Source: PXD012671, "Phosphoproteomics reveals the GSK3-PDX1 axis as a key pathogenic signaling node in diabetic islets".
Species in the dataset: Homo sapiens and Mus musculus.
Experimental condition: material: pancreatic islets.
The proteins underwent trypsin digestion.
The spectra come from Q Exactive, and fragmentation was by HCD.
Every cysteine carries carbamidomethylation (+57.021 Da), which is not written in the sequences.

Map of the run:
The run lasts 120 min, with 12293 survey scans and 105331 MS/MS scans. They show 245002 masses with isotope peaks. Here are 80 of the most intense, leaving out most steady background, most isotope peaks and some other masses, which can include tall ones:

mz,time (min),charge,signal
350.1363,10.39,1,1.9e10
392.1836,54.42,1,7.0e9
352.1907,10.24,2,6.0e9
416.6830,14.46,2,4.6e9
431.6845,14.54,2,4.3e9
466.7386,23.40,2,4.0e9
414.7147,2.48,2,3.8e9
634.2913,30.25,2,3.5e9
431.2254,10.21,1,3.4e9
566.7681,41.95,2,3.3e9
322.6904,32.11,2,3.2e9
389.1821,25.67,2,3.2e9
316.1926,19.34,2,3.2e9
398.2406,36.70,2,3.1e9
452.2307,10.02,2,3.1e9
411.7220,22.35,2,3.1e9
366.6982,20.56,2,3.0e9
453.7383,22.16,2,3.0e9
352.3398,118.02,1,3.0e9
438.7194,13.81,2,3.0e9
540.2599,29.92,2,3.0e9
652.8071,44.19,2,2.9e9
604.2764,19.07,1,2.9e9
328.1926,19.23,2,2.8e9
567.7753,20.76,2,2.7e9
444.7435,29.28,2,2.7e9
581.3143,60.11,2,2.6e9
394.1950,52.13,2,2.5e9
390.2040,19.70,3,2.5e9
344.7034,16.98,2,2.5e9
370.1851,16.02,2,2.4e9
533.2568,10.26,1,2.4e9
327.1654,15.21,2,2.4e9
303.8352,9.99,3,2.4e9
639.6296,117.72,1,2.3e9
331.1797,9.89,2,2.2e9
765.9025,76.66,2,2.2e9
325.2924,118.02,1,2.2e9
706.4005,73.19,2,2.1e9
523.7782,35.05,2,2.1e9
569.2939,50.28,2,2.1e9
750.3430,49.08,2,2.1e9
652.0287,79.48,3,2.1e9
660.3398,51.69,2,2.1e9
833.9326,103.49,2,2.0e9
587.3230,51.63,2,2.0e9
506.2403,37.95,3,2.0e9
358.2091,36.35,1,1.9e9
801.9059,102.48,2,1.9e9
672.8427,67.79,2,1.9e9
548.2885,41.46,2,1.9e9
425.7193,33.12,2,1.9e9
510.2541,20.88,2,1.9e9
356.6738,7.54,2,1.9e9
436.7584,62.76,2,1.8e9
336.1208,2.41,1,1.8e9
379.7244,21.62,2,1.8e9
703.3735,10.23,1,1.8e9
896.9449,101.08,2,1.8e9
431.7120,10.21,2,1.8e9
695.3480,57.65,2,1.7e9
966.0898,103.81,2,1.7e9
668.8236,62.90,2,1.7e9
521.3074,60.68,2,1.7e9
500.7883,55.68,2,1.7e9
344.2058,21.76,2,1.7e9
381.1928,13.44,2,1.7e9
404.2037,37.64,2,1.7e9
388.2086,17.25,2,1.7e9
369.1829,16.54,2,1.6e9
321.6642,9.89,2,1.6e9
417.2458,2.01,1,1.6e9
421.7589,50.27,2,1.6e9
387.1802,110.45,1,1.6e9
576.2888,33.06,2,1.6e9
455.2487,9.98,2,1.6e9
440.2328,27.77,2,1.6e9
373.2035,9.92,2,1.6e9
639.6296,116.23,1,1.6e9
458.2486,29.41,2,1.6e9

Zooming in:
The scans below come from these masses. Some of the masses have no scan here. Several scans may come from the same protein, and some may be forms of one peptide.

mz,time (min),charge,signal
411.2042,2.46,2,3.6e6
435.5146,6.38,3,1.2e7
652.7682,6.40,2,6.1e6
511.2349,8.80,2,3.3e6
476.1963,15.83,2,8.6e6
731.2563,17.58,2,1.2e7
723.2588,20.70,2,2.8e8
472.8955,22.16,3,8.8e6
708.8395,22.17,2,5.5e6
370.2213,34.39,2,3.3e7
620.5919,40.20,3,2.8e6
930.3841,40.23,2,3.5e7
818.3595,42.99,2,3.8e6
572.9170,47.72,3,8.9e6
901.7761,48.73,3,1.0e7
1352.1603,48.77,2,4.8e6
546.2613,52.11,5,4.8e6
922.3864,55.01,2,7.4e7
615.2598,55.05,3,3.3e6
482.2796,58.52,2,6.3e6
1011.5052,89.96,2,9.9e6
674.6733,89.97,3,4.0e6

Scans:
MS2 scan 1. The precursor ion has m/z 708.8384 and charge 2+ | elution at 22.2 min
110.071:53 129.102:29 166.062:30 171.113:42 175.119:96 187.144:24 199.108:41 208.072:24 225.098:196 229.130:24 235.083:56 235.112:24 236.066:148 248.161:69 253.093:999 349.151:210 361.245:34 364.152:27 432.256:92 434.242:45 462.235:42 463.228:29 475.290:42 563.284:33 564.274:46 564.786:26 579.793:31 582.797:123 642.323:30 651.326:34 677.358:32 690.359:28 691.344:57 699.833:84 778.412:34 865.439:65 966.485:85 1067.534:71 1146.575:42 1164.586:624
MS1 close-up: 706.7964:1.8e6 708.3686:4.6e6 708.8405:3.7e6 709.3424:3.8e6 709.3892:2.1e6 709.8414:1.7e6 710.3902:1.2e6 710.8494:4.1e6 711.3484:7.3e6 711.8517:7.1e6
Likeliest peptide: DHPTTSTLTSSNR
Estimated confidence: 0.99
Could also be: none
Explained peaks: {"253.093": "b2", "1164.586": "y11", "225.098": "a2", "582.797": "y11++", "175.119": "y1", "966.485": "y9", "699.833": "p-H2O++", "1067.534": "y10", "865.439": "y8", "235.083": "b2-H2O", "110.071": "imm(H)", "564.274": "y5", "171.113": "int. PT-CO", "1146.575": "y11-H2O", "199.108": "int. PT", "651.326": "y12++", "778.412": "y7", "677.358": "y6", "642.323": "y12-H2O++", "463.228": "y4"}

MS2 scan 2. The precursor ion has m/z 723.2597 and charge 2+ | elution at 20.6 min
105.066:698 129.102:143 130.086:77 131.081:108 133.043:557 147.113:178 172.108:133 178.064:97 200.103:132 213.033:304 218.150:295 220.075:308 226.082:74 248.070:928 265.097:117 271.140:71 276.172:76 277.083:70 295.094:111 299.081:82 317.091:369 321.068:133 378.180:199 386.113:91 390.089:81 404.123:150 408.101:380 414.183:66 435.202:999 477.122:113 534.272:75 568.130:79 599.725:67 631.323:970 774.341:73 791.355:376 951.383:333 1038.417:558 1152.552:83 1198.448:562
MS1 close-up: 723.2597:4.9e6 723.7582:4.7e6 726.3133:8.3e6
Likeliest peptide: SCCSCCPVGCAK
Estimated confidence: 0.99
Could also be: none
Explained peaks: {"435.202": "y4", "631.323": "y6", "248.070": "b2", "1198.448": "y10", "1038.417": "y9", "133.043": "imm(C(cam))", "408.101": "b3", "791.355": "y7", "951.383": "y8", "220.075": "a2", "218.150": "y2", "378.180": "y3", "147.113": "y1", "129.102": "y1-H2O", "321.068": "int. CC", "477.122": "b4-H2O", "390.089": "b3-H2O", "568.130": "int. CCSC", "130.086": "y1-NH3", "534.272": "y5", "599.725": "y10++", "414.183": "int. CPVG"}

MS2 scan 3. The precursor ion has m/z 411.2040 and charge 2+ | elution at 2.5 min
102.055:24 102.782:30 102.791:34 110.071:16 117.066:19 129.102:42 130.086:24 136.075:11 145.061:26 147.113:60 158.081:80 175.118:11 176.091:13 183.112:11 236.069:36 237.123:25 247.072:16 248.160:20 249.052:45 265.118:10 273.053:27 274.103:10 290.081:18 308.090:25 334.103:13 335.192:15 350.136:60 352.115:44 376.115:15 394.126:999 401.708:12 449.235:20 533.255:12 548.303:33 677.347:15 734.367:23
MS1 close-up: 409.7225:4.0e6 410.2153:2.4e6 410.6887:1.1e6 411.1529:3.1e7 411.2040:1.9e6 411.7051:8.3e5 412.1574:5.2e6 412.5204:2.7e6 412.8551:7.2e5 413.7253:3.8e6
Likeliest peptide: SGEVNSTK
Estimated confidence: 0.90
Could also be: none
Explained peaks: {"147.113": "y1", "129.102": "y1-H2O", "548.303": "y5", "145.061": "b2", "102.055": "imm(E)", "130.086": "y1-NH3", "734.367": "y7", "248.160": "y2", "449.235": "y4", "117.066": "a2", "677.347": "y6", "335.192": "y3", "274.103": "b3"}

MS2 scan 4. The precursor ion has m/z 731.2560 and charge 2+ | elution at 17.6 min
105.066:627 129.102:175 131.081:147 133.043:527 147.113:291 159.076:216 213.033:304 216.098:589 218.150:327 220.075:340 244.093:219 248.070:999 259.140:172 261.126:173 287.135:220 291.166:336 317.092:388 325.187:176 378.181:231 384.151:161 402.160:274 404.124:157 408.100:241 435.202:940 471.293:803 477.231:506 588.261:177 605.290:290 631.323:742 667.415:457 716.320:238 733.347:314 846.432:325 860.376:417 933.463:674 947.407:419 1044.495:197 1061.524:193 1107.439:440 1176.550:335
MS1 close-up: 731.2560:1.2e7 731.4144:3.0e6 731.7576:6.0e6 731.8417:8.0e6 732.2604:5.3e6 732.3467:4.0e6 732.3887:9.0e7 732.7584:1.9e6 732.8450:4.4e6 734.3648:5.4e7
Likeliest peptide: unknown

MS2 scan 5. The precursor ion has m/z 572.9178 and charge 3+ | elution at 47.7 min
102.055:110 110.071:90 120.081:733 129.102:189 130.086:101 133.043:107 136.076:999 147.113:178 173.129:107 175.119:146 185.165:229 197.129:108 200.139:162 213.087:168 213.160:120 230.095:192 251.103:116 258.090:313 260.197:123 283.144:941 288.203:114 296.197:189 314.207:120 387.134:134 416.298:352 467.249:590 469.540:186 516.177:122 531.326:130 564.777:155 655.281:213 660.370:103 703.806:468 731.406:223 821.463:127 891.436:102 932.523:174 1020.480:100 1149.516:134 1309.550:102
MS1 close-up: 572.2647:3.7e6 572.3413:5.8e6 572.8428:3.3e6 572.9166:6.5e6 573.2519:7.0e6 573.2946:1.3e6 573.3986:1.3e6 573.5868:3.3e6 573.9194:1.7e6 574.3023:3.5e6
Likeliest peptide: FYPCEECAEDLRK
Estimated confidence: 0.95
Could also be: none
Explained peaks: {"136.076": "imm(Y)", "283.144": "a2", "120.081": "imm(F)", "703.806": "y11++", "416.298": "y3", "258.090": "int. PC", "731.406": "y6", "655.281": "y10++", "230.095": "int. PC-CO", "129.102": "y1-H2O", "469.540": "y11+++", "147.113": "y1", "200.139": "y3-NH3++", "1149.516": "y9", "387.134": "int. PCE", "531.326": "y4", "516.177": "int. PCEE", "102.055": "imm(E)", "133.043": "imm(C(cam))", "660.370": "y5", "1309.550": "y10", "891.436": "y7", "130.086": "y1-NH3", "1020.480": "y8"}

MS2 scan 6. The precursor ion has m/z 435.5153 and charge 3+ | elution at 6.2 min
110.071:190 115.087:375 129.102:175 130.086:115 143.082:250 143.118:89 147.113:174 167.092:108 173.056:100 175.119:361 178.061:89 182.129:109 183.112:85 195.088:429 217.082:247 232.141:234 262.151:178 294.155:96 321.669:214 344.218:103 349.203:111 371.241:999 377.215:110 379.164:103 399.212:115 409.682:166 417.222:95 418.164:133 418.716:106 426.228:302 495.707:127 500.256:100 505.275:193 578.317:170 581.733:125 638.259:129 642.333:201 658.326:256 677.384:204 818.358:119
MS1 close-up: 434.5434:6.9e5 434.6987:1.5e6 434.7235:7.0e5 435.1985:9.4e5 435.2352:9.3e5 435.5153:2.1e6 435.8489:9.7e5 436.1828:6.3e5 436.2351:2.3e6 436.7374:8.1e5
Likeliest peptide: AAGDGDCGTTHSR
Estimated confidence: 0.99
Could also be: none
Explained peaks: {"115.087": "a2", "175.119": "y1", "658.326": "y6", "143.082": "b2", "110.071": "imm(H)", "262.151": "y2", "409.682": "y7++", "495.707": "y9++", "581.733": "y11++", "818.358": "y7", "399.212": "y3", "500.256": "y4"}

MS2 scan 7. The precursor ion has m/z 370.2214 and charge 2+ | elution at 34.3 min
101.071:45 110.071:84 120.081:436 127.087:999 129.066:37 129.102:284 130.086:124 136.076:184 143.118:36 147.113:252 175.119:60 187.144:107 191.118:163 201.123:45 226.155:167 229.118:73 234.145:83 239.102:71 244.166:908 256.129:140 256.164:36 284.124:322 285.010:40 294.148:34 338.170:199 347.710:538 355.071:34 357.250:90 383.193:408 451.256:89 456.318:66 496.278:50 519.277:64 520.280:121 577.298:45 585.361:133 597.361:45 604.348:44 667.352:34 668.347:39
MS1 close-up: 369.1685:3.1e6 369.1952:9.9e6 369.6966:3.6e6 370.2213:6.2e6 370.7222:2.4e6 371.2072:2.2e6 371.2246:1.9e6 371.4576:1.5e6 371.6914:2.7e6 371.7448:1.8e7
Likeliest peptide: DGLPLPK
Estimated confidence: 0.35
Could also be: something else, probability 0.65
Explained peaks: {"244.166": "y2", "383.193": "b4", "129.102": "y1-H2O", "147.113": "y1", "226.155": "y2-H2O", "130.086": "y1-NH3", "357.250": "y3", "496.278": "b5"}

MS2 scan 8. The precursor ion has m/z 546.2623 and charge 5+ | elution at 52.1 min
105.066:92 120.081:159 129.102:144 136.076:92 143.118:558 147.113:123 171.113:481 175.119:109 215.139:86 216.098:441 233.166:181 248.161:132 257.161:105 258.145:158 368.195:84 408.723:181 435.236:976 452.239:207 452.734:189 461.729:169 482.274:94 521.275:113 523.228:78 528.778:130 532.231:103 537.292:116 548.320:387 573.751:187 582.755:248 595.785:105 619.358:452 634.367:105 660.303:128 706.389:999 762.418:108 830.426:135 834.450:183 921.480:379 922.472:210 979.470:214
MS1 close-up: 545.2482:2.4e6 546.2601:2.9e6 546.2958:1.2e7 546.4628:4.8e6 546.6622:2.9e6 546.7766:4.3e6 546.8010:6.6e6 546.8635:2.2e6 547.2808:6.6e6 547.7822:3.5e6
Likeliest peptide: RDPNHSEGSTTLLEGYTSHYPHTK
Estimated confidence: 0.60
Could also be: something else, probability 0.40
Explained peaks: {"582.755": "b11-H2O++", "129.102": "y1-H2O", "248.161": "y2", "660.303": "y11++", "147.113": "y1", "595.785": "y10++", "532.231": "b10-H2O++", "482.274": "y4", "136.076": "imm(Y)", "368.195": "y3-NH3"}
Apparently also in the isolation window: GLSQSALPYR, 2+, precursor 546.30. Ions: b2 171.113, y1 175.119, b3 258.145, y3 435.236, y4 548.320, y5 619.358, y6 706.389, y7 834.450, y8 921.480

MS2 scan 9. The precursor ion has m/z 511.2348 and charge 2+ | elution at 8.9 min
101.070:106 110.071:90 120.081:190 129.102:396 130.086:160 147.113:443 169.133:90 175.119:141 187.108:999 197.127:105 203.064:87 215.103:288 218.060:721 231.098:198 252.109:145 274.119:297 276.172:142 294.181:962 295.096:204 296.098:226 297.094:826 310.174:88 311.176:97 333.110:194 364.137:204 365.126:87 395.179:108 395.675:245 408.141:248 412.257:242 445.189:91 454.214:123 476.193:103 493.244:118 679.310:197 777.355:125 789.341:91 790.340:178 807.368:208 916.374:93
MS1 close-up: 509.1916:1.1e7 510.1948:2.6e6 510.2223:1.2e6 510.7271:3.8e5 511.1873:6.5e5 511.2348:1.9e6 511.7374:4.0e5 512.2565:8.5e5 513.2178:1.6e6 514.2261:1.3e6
Likeliest peptide: DVQDECKK
Estimated confidence: 0.90
Could also be: none
Explained peaks: {"187.108": "a2", "147.113": "y1", "129.102": "y1-H2O", "215.103": "b2", "395.675": "y6-NH3++", "807.368": "y6", "679.310": "y5", "790.340": "y6-NH3", "130.086": "y1-NH3", "395.179": "y6-H2O++", "101.070": "imm(Q)", "789.341": "y6-H2O"}

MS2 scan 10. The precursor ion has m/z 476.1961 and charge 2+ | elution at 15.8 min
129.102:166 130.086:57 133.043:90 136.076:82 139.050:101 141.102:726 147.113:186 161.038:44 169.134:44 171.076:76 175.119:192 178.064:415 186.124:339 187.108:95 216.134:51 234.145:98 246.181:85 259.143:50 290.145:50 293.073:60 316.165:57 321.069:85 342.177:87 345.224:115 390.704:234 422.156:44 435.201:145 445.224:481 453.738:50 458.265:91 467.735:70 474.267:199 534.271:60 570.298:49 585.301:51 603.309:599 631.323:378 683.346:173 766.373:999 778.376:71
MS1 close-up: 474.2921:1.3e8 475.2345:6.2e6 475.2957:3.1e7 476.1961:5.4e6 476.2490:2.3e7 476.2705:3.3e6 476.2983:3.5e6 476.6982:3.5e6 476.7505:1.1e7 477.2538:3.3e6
Compared with scan 2, this peptide measures about 494.13 Da lighter. Shared peaks include that scan's y1, y4, y5 and y6.
Likeliest peptide: CCPVGCAK
Estimated confidence: 0.98
Could also be: none
Explained peaks: {"631.323": "y6", "147.113": "y1", "129.102": "y1-H2O", "435.201": "y4", "133.043": "a1", "321.069": "b2", "293.073": "a2", "534.271": "y5", "316.165": "y6++", "130.086": "y1-NH3"}

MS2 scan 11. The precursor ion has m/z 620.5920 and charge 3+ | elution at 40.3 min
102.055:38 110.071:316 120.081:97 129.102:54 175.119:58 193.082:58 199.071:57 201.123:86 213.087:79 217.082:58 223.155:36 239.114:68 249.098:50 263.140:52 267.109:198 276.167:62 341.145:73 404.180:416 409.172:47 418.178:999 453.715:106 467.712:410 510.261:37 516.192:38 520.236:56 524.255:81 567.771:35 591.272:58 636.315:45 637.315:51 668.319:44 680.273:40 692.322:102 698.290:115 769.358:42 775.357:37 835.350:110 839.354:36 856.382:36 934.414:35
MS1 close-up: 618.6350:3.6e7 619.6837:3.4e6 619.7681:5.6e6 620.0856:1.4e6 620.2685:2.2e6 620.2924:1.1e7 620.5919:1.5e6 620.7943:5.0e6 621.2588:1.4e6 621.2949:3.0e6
Likeliest peptide: ESSETPDQFM(+15.99)TADETR
Estimated confidence: 0.90
Could also be: none
Explained peaks: {"692.322": "y6", "120.081": "imm(F)", "276.167": "y2", "591.272": "y5", "175.119": "y1", "217.082": "b2", "199.071": "b2-H2O", "520.236": "y4", "516.192": "b5-H2O", "102.055": "a1", "775.357": "y7-CH4SO", "839.354": "y7"}

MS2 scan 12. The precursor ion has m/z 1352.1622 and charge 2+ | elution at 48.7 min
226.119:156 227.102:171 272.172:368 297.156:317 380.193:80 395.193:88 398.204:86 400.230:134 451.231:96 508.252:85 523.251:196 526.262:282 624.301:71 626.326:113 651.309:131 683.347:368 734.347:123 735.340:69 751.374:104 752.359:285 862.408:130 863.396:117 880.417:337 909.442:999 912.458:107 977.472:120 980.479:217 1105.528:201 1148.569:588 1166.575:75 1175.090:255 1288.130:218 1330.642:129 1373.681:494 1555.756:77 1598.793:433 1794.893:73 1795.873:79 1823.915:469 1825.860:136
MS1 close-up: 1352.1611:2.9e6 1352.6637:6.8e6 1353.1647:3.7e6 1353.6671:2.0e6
Likeliest peptide: GAPEPAQTQPQPQPQPAAPEGPEQPR
Estimated confidence: 0.99
Could also be: none
Explained peaks: {"909.442": "y8", "1148.569": "y11", "1373.681": "y13", "1823.915": "y17", "1598.793": "y15", "272.172": "y2", "683.347": "y6", "880.417": "b9", "297.156": "int. PAQ", "752.359": "b8", "526.262": "int. PAQTQ", "1175.090": "y22++", "1288.130": "y24++", "980.479": "y9", "1105.528": "b11", "523.251": "b6", "227.102": "int. PE", "226.119": "b3", "400.230": "y3", "651.309": "b7", "862.408": "b9-H2O", "1330.642": "b13", "734.347": "b8-H2O", "977.472": "b10", "863.396": "b9-NH3", "626.326": "y5", "912.458": "y17++", "751.374": "y14++", "451.231": "int. QPQP", "395.193": "int. APEP", "398.204": "int. PAQT", "1555.756": "b15", "1166.575": "y22-NH3++", "1794.893": "b18", "624.301": "int. PEPAQT"}

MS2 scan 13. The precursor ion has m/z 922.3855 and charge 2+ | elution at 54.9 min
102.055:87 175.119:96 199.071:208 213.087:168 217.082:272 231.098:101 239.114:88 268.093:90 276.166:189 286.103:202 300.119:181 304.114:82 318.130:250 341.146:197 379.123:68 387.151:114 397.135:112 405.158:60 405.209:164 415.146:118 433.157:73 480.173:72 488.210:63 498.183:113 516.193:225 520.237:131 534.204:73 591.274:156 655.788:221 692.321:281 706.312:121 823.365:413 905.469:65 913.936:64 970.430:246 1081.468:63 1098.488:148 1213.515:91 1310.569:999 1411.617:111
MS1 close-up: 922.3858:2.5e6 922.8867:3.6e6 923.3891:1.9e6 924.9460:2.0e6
Relative to scan 11, this peptide measures about 16.00 Da lighter. The peaks in common include scan 11's b2, y1, y2, y4, y5 and y6. Shifted by that mass: scan 11's y7 to 823.365.
Likeliest peptide: ESSETPDQFMTADETR
Estimated confidence: 0.99
Could also be: none
Explained peaks: {"1310.569": "y11", "823.365": "y7", "692.321": "y6", "217.082": "b2", "318.130": "int. SET", "970.430": "y8", "516.193": "b5-H2O", "655.788": "y11++", "199.071": "b2-H2O", "286.103": "b3-H2O", "341.146": "int. PDQ", "276.166": "y2", "300.119": "int. SET-H2O", "213.087": "int. PD", "405.209": "y3", "591.274": "y5", "1098.488": "y9", "520.237": "y4", "706.312": "y12++", "415.146": "b4-H2O", "1411.617": "y12", "231.098": "int. ET", "175.119": "y1", "1213.515": "y10", "102.055": "a1", "304.114": "b3", "534.204": "b5", "433.157": "b4", "1081.468": "y9-NH3", "405.158": "a4"}

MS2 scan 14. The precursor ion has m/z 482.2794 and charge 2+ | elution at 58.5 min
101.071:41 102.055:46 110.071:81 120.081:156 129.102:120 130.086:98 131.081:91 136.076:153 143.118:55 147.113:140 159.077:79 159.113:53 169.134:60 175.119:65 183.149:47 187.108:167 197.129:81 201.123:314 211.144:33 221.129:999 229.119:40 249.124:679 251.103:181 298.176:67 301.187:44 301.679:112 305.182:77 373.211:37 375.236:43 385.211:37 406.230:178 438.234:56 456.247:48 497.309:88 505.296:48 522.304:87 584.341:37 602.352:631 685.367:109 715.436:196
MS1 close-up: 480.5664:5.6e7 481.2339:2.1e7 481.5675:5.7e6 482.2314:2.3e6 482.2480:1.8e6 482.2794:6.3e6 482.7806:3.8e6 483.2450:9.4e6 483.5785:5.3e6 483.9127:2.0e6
Likeliest peptide: TFIPVTSAK
Estimated confidence: 0.99
Could also be: none
Explained peaks: {"221.129": "a2", "249.124": "b2", "602.352": "y6", "201.123": "y2-NH3", "715.436": "y7", "406.230": "y4", "120.081": "imm(F)", "147.113": "y1", "129.102": "y1-H2O", "301.679": "y6++", "130.086": "y1-NH3", "131.081": "int. SA-CO", "197.129": "int. PV", "159.077": "int. SA", "305.182": "y3", "298.176": "int. PVT", "169.134": "int. PV-CO", "456.247": "int. PVTSA", "505.296": "y5", "183.149": "int. IP-CO", "385.211": "int. PVTS", "584.341": "y6-H2O", "211.144": "int. IP"}

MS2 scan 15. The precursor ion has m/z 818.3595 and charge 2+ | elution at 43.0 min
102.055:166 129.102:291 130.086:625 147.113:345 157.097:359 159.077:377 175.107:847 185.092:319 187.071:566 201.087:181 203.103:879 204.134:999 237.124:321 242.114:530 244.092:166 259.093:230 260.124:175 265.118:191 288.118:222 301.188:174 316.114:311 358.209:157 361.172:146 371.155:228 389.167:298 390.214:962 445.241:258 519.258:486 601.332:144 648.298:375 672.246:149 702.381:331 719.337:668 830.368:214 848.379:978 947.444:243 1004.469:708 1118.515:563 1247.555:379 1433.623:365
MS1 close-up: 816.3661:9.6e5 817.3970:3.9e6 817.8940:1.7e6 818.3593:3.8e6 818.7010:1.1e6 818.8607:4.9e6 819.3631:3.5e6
Likeliest peptide: TTGEENGVEAEEWGK
Estimated confidence: 0.99
Could also be: none
Explained peaks: {"204.134": "y2", "848.379": "y7", "390.214": "y3", "203.103": "b2", "175.107": "a2", "1004.469": "y9", "719.337": "y6", "130.086": "y1-NH3", "187.071": "int. GE", "1118.515": "y10", "242.114": "b3-H2O", "519.258": "y4", "1247.555": "y11", "159.077": "int. TG", "648.298": "y5", "1433.623": "y13", "157.097": "int. GV", "147.113": "y1", "185.092": "b2-H2O", "316.114": "int. GEE", "389.167": "b4", "129.102": "y1-H2O", "947.444": "y8", "259.093": "int. EE", "371.155": "b4-H2O", "288.118": "int. TGE", "830.368": "y7-H2O", "201.087": "int. EA", "260.124": "b3", "244.092": "int. EN", "102.055": "imm(E)", "672.246": "b7-NH3", "361.172": "a4"}

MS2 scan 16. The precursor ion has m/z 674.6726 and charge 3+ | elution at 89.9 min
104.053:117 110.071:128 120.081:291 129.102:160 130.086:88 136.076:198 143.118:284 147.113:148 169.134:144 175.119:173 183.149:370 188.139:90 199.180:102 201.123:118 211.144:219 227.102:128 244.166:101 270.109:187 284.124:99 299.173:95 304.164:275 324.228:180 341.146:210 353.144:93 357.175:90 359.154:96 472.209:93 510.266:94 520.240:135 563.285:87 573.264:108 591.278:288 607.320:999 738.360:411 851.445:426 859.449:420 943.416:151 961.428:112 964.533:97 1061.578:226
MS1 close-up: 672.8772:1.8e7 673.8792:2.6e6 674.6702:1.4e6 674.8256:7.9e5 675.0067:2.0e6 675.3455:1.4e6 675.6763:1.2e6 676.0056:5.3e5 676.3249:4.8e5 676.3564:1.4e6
Likeliest peptide: PSTAYAPEGSPILMPAYTR
Estimated confidence: 0.99
Could also be: none
Explained peaks: {"607.320": "y5", "851.445": "y7", "738.360": "y6", "183.149": "int. PI-CO", "591.278": "b6", "304.164": "y5++", "1061.578": "y9", "211.144": "int. PI", "136.076": "imm(Y)", "324.228": "int. PIL", "175.119": "y1", "943.416": "b10-H2O", "520.240": "b5", "227.102": "int. PE", "104.053": "imm(M)", "961.428": "b10", "573.264": "b6-H2O", "284.124": "int. PEG", "964.533": "y8", "510.266": "y4", "357.175": "b4", "563.285": "a6"}

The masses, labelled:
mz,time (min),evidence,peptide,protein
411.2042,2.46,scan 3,SGEVNSTK,SCAF11
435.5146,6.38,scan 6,AAGDGDCGTTHSR,TKFC
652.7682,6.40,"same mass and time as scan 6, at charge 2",AAGDGDCGTTHSR,TKFC
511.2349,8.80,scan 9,DVQDECKK,FAHD1
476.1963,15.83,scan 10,CCPVGCAK,MT2A (or a close relative)
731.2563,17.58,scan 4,unknown,-
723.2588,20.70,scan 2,SCCSCCPVGCAK,MT2A (or a close relative)
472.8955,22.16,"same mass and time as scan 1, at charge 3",DHPTTSTLTSSNR,CD44
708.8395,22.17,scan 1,DHPTTSTLTSSNR,CD44
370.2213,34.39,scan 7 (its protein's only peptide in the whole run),DGLPLPK (only a guess),"IGFN1, if the peptide is right (rests on one peptide)"
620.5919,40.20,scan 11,ESSETPDQFM(+15.99)TADETR,CD44
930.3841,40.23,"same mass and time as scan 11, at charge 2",ESSETPDQFM(+15.99)TADETR,CD44
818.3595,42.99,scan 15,TTGEENGVEAEEWGK,DNM1L
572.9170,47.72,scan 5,FYPCEECAEDLRK,GFER
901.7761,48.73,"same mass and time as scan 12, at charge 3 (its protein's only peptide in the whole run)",GAPEPAQTQPQPQPQPAAPEGPEQPR,MMP24OS (rests on one peptide)
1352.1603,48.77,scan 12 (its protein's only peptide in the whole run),GAPEPAQTQPQPQPQPAAPEGPEQPR,MMP24OS (rests on one peptide)
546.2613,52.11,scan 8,RDPNHSEGSTTLLEGYTSHYPHTK (uncertain),"CD44, if the peptide is right"
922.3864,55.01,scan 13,ESSETPDQFMTADETR,CD44
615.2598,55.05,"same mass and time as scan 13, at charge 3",ESSETPDQFMTADETR,CD44
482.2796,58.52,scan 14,TFIPVTSAK,CD44
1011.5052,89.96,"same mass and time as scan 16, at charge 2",PSTAYAPEGSPILMPAYTR,FAHD1
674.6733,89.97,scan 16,PSTAYAPEGSPILMPAYTR,FAHD1

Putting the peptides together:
- Scans 1, 11, 13 and 14: 3 peptides of CD44 antigen (CD44, P16070). These scans cover residues 525-537, 572-580 and 716-731 of its 742 residues. Scan 8 may belong here too.
- Scans 2 and 10: 2 peptides of Metallothionein-2 (MT2A, P02795). These scans cover residues 32-43 of its 61 residues. Each could also come from a close relative.
- Scans 9 and 16: 2 peptides of Oxaloacetate tautomerase FAHD1, mitochondrial (FAHD1, Q6P587). These scans cover residues 45-63 and 104-111 of its 221 residues.